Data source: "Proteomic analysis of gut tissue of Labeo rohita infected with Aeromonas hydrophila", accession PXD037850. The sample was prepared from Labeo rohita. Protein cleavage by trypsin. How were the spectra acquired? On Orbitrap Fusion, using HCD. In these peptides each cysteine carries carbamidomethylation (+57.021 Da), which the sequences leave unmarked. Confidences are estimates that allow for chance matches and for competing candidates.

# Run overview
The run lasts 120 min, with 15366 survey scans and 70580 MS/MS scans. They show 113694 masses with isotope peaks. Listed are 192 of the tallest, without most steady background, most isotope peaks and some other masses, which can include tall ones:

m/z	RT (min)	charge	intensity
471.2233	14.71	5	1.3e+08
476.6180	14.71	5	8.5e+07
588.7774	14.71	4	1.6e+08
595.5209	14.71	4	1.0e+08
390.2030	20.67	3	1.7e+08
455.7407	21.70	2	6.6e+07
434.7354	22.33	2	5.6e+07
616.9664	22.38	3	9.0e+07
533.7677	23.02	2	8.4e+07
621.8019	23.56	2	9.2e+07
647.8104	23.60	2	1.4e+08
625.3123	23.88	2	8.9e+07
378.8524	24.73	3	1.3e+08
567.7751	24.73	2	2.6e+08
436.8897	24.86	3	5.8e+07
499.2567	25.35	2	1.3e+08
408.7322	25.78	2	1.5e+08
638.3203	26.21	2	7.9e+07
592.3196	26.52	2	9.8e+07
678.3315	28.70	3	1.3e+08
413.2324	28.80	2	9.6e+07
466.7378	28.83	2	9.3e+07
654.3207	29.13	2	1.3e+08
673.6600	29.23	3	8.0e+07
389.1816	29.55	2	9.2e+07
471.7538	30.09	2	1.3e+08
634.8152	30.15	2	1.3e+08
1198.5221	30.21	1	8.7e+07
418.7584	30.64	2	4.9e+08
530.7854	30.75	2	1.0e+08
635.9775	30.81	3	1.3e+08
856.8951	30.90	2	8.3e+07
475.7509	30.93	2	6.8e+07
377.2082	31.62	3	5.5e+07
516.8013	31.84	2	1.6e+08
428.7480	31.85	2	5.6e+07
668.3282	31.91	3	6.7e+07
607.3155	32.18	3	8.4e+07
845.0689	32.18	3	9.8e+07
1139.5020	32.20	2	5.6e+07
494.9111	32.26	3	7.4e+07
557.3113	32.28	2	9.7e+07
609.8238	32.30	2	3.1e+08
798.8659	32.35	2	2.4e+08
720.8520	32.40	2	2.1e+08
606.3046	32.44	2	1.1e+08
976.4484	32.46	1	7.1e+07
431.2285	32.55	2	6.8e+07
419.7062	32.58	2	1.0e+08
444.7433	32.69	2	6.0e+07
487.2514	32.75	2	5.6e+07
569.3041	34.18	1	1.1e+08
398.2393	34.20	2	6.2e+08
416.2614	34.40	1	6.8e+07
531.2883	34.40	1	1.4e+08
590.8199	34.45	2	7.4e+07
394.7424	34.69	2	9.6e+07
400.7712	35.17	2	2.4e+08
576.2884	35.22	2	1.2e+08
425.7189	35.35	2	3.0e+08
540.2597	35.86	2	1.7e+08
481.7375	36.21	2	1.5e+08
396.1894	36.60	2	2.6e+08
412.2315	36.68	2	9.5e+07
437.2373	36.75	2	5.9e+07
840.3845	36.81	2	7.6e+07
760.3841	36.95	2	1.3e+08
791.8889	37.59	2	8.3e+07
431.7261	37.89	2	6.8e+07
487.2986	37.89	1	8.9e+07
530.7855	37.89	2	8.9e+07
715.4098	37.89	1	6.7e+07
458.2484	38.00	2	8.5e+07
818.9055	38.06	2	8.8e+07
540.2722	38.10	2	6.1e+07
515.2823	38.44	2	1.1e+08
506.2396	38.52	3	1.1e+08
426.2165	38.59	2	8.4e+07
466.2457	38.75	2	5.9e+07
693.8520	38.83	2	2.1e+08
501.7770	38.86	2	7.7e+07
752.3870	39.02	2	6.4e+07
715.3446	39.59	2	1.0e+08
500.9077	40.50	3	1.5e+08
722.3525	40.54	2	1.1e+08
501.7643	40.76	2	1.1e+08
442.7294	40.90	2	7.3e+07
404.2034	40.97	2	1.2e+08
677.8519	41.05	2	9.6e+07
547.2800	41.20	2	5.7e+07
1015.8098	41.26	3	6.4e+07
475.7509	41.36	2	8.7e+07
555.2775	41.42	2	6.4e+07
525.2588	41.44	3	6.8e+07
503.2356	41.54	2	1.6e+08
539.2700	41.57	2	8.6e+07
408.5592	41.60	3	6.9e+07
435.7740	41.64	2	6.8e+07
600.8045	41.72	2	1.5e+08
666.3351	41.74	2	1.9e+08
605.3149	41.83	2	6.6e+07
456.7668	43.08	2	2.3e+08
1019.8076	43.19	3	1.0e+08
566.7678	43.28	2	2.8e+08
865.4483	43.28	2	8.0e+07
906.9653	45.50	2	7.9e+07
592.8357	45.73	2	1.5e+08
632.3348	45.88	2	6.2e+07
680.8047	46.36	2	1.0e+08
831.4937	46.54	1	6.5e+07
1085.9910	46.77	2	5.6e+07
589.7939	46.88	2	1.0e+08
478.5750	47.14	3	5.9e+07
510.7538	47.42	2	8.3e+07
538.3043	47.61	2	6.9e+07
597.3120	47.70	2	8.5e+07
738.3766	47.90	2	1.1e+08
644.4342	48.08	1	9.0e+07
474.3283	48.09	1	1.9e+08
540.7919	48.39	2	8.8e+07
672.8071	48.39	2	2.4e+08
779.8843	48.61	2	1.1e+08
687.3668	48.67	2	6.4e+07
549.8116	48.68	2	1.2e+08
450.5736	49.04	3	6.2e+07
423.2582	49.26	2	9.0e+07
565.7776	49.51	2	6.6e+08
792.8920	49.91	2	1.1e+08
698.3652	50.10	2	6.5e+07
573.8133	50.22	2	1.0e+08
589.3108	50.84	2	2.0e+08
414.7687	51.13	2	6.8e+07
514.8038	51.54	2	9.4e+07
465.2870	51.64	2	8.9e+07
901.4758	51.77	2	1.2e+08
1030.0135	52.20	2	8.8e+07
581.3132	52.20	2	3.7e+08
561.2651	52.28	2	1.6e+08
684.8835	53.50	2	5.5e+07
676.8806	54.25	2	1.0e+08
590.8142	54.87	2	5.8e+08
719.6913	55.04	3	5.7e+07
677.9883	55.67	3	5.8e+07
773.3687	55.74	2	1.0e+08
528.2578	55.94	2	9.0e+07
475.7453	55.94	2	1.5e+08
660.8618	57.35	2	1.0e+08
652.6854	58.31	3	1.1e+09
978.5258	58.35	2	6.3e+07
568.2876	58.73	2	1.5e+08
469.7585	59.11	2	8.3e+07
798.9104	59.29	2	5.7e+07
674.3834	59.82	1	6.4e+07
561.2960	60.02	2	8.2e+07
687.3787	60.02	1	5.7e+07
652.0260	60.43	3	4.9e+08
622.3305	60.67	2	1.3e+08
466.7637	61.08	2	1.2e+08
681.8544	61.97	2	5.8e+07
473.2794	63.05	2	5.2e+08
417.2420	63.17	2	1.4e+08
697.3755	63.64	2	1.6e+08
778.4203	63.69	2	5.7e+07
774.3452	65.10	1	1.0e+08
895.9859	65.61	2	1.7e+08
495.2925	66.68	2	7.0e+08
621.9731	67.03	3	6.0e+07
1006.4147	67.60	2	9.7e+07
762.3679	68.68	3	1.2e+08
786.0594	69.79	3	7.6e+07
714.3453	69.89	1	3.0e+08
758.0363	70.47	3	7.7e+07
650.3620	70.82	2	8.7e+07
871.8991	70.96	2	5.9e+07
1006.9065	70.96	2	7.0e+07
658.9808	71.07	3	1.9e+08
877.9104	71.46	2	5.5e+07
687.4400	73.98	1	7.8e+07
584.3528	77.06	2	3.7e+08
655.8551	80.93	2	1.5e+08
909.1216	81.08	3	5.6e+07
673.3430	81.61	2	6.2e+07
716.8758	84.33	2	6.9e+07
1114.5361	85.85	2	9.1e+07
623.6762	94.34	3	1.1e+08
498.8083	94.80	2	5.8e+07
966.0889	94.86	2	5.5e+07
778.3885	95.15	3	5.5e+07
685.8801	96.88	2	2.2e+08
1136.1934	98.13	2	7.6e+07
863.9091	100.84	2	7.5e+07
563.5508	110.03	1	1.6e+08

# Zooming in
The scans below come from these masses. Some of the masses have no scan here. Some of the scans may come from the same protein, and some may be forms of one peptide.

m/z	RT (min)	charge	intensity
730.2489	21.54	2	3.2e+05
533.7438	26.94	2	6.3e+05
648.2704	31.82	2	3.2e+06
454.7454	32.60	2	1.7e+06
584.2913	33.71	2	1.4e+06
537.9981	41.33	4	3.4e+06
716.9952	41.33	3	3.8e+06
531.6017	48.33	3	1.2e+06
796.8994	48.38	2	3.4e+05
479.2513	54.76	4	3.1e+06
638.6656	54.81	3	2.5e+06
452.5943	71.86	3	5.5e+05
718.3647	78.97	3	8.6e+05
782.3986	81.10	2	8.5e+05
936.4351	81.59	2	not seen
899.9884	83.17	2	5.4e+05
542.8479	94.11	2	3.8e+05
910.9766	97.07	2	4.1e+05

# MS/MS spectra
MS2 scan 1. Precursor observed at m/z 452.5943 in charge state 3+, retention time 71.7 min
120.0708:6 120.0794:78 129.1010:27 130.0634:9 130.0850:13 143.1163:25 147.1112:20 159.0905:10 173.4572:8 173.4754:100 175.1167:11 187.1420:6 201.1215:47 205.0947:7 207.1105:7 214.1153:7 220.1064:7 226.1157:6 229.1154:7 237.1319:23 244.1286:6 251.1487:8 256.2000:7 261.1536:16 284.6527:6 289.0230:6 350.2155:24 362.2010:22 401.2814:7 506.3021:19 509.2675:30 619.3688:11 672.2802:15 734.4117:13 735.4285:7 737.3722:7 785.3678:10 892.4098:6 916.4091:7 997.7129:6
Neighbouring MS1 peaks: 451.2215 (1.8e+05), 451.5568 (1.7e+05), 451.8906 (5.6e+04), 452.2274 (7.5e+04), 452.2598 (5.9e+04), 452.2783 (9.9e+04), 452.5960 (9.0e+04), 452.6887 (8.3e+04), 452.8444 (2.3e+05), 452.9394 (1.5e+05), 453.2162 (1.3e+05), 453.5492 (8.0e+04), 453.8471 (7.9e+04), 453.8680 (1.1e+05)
Proposed peptide: VHLVGIDIFTNK (99%)
What each peak is:
147.11	y1
261.15	y2
362.20	y3
509.27	y4
737.37	y6
237.13	b2
350.22	b3
506.30	b5
734.41	b7
129.10	y1-H2O
130.09	y1-NH3
244.13	y2-NH3
201.12	internal ID-CO
229.12	internal ID
251.15	internal HL
120.08	immonium F

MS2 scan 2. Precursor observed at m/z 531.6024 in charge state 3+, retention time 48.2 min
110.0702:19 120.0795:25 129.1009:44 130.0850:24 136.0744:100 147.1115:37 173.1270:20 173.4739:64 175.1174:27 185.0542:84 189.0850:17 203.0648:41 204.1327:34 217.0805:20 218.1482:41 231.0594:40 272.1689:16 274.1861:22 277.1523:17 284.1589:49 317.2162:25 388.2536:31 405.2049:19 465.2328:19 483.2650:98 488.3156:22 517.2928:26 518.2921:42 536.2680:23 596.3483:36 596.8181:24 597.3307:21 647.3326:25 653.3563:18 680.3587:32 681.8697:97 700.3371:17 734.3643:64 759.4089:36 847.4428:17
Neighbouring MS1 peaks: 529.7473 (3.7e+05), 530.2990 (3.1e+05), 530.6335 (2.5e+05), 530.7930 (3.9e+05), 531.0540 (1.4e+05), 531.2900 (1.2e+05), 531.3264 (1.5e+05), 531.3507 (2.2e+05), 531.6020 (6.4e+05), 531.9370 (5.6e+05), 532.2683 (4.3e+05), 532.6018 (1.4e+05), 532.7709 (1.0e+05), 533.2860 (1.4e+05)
Proposed peptide: DDGIRPGTTYEGLAK (99%)
What each peak is:
147.11	y1
218.15	y2
388.25	y4
517.29	y5
680.36	y6
596.82	y11++
653.36	y12++
681.87	y13++
231.06	b2
129.10	y1-H2O
130.09	y1-NH3
203.06	a2
136.07	immonium Y
Likely co-fragmented peptide: ESLSELTER (2+), giving y1 175.12, b2 217.08, y3 405.20, y4 518.29, y5 647.33, y6 734.36, y7 847.44

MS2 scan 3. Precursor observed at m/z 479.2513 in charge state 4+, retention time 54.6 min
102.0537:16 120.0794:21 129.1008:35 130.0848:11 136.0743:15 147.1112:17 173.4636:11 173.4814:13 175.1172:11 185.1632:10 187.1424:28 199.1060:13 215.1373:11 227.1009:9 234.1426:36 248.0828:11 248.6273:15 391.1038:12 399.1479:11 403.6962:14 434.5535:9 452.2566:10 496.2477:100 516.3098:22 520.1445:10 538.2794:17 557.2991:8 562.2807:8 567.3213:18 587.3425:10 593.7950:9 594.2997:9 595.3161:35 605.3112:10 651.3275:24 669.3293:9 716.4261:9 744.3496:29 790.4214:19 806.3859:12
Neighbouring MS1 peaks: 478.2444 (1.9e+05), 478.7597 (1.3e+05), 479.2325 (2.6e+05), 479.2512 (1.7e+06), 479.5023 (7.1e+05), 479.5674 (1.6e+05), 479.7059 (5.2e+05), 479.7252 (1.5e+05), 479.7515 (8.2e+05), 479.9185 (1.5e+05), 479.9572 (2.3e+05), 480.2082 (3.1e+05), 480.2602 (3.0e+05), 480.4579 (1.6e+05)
Proposed peptide: EDLRVPEGDLGKEIESK (99%)
What each peak is:
147.11	y1
234.14	y2
605.31	y5
790.42	y7
452.26	y8++
538.28	y10++
651.33	y12++
434.55	y12+++
557.30	y15+++
129.10	y1-H2O
130.08	y1-NH3
593.80	y11-H2O++
496.25	b4-H2O
248.63	b4-H2O++
595.32	b5-H2O
102.05	a1
199.11	internal PE-CO
227.10	internal PE
399.15	internal PEGD
594.30	y11-H2O++ 13C

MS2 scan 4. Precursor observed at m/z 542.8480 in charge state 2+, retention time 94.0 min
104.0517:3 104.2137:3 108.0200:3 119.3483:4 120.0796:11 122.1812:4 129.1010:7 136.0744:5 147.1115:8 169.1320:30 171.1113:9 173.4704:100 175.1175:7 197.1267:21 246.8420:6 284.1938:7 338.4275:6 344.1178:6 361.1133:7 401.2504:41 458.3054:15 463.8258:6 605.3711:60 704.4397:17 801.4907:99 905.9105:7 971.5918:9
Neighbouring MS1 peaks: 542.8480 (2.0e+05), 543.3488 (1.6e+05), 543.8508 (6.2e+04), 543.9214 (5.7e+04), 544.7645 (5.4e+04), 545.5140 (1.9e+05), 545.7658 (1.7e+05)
Proposed peptide: LGLPVFGILR (99%)
What each peak is:
175.12	y1
458.31	y4
605.37	y5
704.44	y6
801.49	y7
401.25	y7++
971.59	y9
171.11	b2
284.19	b3
169.13	internal PV-CO
197.13	internal PV
120.08	immonium F

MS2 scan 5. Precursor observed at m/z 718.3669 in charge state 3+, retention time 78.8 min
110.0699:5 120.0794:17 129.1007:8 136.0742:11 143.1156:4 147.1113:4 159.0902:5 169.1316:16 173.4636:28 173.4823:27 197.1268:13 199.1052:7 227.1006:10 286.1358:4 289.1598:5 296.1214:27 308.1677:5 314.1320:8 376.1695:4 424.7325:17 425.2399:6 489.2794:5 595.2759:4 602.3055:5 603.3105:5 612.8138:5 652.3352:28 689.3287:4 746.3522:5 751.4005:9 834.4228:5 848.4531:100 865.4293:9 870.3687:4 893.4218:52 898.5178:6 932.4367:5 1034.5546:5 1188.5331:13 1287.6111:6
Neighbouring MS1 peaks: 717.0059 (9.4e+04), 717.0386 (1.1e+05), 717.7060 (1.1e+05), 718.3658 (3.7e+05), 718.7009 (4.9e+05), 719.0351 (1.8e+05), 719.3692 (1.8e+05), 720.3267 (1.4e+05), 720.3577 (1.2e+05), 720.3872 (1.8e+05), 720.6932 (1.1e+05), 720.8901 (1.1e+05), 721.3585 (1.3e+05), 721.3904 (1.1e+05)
Proposed peptide: VAHFFSGFPESVPVYTVNR (99%)
What each peak is:
289.16	y2
489.28	y4
652.34	y5
751.40	y6
848.45	y7
424.73	y7++
1034.55	y9
308.17	b3
602.31	b5
689.33	b6
746.35	b7
893.42	b8
1188.53	b11-H2O
1287.61	b12-H2O
143.12	a2
865.43	a8
169.13	internal VP-CO
197.13	internal VP
199.11	internal PE-CO
227.10	internal PE
296.12	internal PES-H2O
314.13	internal PES
110.07	immonium H
120.08	immonium F
136.07	immonium Y

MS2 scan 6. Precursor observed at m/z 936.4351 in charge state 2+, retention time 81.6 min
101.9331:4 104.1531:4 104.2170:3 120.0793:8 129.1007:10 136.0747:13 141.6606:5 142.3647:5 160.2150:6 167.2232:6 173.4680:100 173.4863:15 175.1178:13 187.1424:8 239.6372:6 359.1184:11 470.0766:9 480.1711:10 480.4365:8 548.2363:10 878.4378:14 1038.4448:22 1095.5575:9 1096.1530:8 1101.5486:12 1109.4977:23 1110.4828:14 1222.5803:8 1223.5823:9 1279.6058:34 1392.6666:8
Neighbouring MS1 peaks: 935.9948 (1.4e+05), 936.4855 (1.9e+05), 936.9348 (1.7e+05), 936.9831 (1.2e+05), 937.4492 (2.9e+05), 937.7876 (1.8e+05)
Proposed peptide: GGSYDLGLACGVESMSLR (90%)
What each peak is:
175.12	y1
878.44	y8
1038.44	y9
1109.50	y10
1222.58	y11
1279.61	y12
1392.67	y13
480.17	b5
136.07	immonium Y
1223.58	y11 13C

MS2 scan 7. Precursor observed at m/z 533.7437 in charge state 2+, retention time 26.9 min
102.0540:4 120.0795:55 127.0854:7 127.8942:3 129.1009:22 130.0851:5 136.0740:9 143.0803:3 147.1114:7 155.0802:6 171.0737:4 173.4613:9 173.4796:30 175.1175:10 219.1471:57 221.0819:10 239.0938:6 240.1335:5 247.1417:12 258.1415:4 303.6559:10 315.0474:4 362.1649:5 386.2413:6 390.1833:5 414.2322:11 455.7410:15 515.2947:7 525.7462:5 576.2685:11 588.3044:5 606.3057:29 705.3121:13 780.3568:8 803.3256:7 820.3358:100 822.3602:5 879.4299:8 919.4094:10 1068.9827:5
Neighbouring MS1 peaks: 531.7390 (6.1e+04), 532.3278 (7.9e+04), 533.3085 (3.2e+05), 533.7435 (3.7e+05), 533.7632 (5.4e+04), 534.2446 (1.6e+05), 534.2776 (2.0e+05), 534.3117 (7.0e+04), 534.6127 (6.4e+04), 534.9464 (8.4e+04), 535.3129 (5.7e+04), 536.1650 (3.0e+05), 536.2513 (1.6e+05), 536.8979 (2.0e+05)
Proposed peptide: FVDENGTER (99%)
What each peak is:
175.12	y1
576.27	y5
705.31	y6
820.34	y7
919.41	y8
247.14	b2
362.16	b3
219.15	a2
102.05	immonium E
120.08	immonium F

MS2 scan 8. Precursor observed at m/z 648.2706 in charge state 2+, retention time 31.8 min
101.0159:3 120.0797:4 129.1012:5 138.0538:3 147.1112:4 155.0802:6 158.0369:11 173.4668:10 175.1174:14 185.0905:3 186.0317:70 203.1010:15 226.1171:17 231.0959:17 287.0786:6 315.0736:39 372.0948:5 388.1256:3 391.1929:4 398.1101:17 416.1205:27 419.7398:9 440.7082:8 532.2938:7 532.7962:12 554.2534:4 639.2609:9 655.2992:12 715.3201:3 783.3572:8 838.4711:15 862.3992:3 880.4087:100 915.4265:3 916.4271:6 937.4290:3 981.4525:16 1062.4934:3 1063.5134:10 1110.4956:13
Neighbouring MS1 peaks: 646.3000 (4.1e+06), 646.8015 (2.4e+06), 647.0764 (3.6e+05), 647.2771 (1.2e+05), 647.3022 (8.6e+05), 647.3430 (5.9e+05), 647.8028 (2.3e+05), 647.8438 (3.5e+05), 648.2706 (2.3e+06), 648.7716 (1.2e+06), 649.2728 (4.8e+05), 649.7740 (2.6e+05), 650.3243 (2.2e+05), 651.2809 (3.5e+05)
Proposed peptide: no confident match

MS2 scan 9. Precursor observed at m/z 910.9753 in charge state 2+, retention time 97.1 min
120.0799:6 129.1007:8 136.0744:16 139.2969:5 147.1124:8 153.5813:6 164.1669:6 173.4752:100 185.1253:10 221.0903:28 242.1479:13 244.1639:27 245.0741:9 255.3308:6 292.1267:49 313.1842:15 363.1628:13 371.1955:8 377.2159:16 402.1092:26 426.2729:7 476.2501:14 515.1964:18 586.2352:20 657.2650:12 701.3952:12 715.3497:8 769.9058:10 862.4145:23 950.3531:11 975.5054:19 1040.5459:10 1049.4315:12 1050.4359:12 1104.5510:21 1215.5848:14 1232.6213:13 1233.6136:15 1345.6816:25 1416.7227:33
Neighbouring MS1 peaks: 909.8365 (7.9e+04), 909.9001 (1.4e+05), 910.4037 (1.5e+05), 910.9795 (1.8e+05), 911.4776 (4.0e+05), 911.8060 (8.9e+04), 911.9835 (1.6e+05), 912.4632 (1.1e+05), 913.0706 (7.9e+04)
Proposed peptide: YGAIALQEIFDDIQPK (99%)
What each peak is:
147.11	y1
244.16	y2
715.35	y6
862.41	y7
975.51	y8
1104.55	y9
1232.62	y10
1345.68	y11
1416.72	y12
221.09	b2
292.13	b3
476.25	b5
129.10	y1-H2O
1215.58	y10-NH3
185.13	internal AI
242.15	internal LQ
313.18	internal ALQ
120.08	immonium F
136.07	immonium Y

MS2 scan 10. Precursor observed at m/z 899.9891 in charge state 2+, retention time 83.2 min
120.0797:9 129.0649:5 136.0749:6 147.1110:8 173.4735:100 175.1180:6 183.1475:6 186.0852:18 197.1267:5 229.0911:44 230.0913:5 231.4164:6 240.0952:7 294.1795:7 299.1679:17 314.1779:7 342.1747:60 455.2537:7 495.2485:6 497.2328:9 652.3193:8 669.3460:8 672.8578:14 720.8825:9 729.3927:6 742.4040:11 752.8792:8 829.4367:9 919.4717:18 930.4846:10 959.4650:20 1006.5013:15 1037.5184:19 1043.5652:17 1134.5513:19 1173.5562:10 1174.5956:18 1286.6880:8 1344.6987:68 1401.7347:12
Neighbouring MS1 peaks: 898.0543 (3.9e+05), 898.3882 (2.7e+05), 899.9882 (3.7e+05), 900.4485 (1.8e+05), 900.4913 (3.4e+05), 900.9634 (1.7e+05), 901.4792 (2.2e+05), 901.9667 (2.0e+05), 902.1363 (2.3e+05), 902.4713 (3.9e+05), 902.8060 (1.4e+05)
Proposed peptide: ANIVNLMLTSPEQIQK (99%)
What each peak is:
147.11	y1
742.40	y6
829.44	y7
930.48	y8
1043.57	y9
1174.60	y10
1401.73	y12
186.09	b2
299.17	b3
495.25	b5-NH3

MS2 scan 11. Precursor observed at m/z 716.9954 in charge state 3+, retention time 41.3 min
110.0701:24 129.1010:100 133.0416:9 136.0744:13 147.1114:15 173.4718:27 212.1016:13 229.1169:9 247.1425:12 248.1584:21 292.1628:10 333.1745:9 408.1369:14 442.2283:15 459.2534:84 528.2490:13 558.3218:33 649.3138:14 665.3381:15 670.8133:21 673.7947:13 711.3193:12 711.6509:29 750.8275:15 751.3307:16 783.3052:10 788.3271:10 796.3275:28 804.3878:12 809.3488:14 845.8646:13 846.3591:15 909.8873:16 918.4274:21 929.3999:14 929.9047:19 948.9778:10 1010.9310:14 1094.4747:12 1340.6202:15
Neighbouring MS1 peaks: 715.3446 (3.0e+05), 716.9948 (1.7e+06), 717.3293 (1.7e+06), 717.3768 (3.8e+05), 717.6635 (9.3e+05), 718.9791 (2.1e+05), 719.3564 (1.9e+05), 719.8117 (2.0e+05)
Proposed peptide: KYEDICPSTHNMDVPNTK (99%)
What each peak is:
147.11	y1
248.16	y2
459.25	y4
558.32	y5
804.39	y7
918.43	y8
528.25	y9++
1340.62	y12
670.81	y12++
750.83	y13++
929.40	y16++
1010.93	y17++
292.16	b2
649.31	b5
809.35	b6
1094.47	b9
796.33	b13++
845.86	b14++
129.10	y1-H2O
442.23	y4-NH3
711.32	precursor-NH3+++
212.10	internal PN
229.12	internal DI
408.14	internal YED
110.07	immonium H
133.04	immonium C(cam)
136.07	immonium Y
711.65	precursor-NH3+++ 13C
751.33	y13++ 13C
846.36	b14++ 13C
929.90	y16++ 13C

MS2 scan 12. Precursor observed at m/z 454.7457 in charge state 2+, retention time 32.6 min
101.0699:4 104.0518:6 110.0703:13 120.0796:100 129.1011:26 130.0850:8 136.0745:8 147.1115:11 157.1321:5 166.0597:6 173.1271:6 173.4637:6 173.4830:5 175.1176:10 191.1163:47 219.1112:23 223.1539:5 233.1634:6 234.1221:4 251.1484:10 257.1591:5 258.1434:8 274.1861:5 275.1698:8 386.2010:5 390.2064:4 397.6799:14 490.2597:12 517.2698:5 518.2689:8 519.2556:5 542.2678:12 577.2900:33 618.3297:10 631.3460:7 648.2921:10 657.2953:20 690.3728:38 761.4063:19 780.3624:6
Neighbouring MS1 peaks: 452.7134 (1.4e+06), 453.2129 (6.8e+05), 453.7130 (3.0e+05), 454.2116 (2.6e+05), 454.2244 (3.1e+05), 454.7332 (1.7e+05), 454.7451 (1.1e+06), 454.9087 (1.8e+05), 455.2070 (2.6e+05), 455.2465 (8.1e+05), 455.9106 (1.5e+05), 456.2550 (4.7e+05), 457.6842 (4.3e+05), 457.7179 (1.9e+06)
Proposed peptide: FALSSQQK (99%)
What each peak is:
147.11	y1
275.17	y2
490.26	y4
577.29	y5
690.37	y6
761.41	y7
219.11	b2
129.10	y1-H2O
130.09	y1-NH3
257.16	y2-H2O
258.14	y2-NH3
386.20	y3-NH3
191.12	a2
101.07	immonium Q
120.08	immonium F

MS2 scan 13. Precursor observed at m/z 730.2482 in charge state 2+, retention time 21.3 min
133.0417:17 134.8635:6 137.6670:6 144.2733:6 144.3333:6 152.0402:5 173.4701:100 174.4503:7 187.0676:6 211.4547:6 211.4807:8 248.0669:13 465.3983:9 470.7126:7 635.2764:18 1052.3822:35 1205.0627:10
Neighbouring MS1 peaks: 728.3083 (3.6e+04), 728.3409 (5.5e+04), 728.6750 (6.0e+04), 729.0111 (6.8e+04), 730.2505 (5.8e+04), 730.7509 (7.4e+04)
Proposed peptide: SCCPCCPSGCSK (85%)
What each peak is:
635.28	y6
1052.38	y9
248.07	b2
133.04	immonium C(cam)

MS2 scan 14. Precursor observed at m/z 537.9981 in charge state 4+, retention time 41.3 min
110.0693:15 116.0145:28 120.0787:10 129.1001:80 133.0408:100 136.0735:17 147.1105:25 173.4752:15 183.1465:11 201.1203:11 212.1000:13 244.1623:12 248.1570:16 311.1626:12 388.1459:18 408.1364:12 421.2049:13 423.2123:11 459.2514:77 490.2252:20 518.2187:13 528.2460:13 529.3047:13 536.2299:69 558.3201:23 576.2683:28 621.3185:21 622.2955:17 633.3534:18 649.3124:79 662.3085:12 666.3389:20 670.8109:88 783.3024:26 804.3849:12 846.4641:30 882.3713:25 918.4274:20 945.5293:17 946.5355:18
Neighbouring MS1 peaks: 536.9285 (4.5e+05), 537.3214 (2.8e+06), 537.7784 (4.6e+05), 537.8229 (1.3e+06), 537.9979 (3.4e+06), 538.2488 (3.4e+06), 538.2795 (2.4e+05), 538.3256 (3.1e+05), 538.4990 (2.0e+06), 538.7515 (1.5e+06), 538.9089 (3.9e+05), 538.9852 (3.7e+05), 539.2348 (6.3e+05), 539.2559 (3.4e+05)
The same neutral mass as scan 11, in a different charge state and at about the same time. Recurring here: that scan's y1, y2, y4, y5, y7, y8, y9++ and y12++.
Proposed peptide: KYEDICPSTHNMDVPNTK (99%)
What each peak is:
147.11	y1
248.16	y2
459.25	y4
558.32	y5
804.38	y7
918.43	y8
528.25	y9++
670.81	y12++
421.20	b3
536.23	b4
649.31	b5
129.10	y1-H2O
518.22	b4-H2O
621.32	a5
212.10	internal PN
408.14	internal YED
110.07	immonium H
133.04	immonium C(cam)
136.07	immonium Y

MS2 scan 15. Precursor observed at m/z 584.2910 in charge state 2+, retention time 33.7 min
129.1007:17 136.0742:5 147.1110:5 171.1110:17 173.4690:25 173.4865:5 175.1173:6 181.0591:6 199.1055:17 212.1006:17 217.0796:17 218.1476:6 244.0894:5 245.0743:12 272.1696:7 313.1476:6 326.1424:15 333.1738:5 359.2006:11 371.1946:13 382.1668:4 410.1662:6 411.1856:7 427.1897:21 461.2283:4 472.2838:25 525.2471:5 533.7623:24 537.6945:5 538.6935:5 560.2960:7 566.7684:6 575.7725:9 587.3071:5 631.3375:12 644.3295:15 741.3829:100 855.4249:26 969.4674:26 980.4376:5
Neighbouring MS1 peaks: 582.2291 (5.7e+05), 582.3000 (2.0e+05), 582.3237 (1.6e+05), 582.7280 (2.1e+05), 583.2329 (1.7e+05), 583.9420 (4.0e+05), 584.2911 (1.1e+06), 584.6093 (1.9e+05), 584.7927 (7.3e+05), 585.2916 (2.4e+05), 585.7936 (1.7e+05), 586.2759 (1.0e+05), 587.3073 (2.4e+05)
Proposed peptide: TPNNPGDISPR (99%)
What each peak is:
175.12	y1
272.17	y2
359.20	y3
472.28	y4
587.31	y5
644.33	y6
741.38	y7
371.19	y7++
855.42	y8
969.47	y9
533.76	y10++
199.11	b2
313.15	b3
427.19	b4
525.25	y10-NH3++
410.17	b4-NH3
171.11	a2
575.77	precursor-NH3++
212.10	internal PN
326.14	internal PNN
Likely co-fragmented peptide: DESTKVDESQAVQDAK (3+), giving y1 147.11, y2 218.15, b2 245.07, y3 333.17, y4 461.23, y5 560.30, y6 631.34

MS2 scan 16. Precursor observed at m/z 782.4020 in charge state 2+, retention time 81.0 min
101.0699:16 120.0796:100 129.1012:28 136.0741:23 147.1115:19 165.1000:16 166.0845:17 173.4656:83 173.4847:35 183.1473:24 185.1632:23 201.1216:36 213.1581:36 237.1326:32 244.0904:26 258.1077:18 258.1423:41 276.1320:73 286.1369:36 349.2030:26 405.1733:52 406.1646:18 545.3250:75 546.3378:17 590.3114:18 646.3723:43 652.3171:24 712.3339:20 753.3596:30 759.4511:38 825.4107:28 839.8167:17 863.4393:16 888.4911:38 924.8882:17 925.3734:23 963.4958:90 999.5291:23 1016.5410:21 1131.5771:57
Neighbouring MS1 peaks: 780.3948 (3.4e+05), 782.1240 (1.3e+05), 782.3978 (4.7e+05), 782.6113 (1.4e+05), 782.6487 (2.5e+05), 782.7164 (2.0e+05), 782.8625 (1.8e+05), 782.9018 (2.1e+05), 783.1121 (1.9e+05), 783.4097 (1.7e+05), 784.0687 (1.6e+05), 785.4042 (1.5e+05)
Proposed peptide: N[Deamidated]GLFDQEITPVTTK (98%)
What each peak is:
147.11	y1
349.20	y3
545.33	y5
646.37	y6
759.45	y7
888.49	y8
1016.54	y9
1131.58	y10
286.14	b3
129.10	y1-H2O
999.53	y9-NH3
258.14	a3
101.07	immonium Q
120.08	immonium F

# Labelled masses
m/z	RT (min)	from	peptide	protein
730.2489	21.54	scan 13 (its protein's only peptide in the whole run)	SCCPCCPSGCSK	metallothionein (rests on one peptide)
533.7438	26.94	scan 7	FVDENGTER	3-ketoacyl-peroxisomal (A0A498LP08)
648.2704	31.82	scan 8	not assigned	-
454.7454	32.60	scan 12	FALSSQQK	3-ketoacyl-peroxisomal (A0A498LP08)
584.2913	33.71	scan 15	TPNNPGDISPR	3-ketoacyl-peroxisomal (A0A498LP08)
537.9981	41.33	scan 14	KYEDICPSTHNMDVPNTK	non-specific serine/threonine protein kinase (A0A498MIC8)
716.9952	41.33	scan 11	KYEDICPSTHNMDVPNTK	non-specific serine/threonine protein kinase (A0A498MIC8)
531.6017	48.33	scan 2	DDGIRPGTTYEGLAK	3-ketoacyl-peroxisomal (A0A498LP08)
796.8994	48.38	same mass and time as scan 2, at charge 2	DDGIRPGTTYEGLAK	3-ketoacyl-peroxisomal (A0A498LP08)
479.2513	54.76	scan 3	EDLRVPEGDLGKEIESK	non-specific serine/threonine protein kinase (A0A498MIC8)
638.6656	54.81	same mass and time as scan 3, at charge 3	EDLRVPEGDLGKEIESK	non-specific serine/threonine protein kinase (A0A498MIC8)
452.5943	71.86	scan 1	VHLVGIDIFTNK	non-specific serine/threonine protein kinase (A0A498MIC8)
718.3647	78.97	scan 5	VAHFFSGFPESVPVYTVNR	3-ketoacyl-peroxisomal (A0A498LP08)
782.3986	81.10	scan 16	N[Deamidated]GLFDQEITPVTTK	3-ketoacyl-peroxisomal (A0A498LP08)
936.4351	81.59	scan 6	GGSYDLGLACGVESMSLR	3-ketoacyl-peroxisomal (A0A498LP08)
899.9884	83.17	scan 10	ANIVNLMLTSPEQIQK	Exportin-2 (A0A498MSB4)
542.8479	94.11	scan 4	LGLPVFGILR	3-ketoacyl-peroxisomal (A0A498LP08)
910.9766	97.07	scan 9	YGAIALQEIFDDIQPK	Exportin-2 (A0A498MSB4)

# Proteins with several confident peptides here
- Scans 1, 3, 11 and 14: 3 peptides of non-specific serine/threonine protein kinase (ROHU_027119, A0A498MIC8). These scans cover residues 1298-1327 and 1352-1368 of its 1396 residues.
- Scans 2, 4, 5, 6, 7, 12, 15 and 16: 8 peptides of 3-ketoacyl-peroxisomal (ROHU_028456, A0A498LP08). These scans cover residues 79-97, 115-143, 178-185, 192-214, 221-235 and 272-281 of its 400 residues.
- Scans 9 and 10: 2 peptides of Exportin-2 (ROHU_012211, A0A498MSB4). These scans cover residues 94-109 and 801-816 of its 983 residues.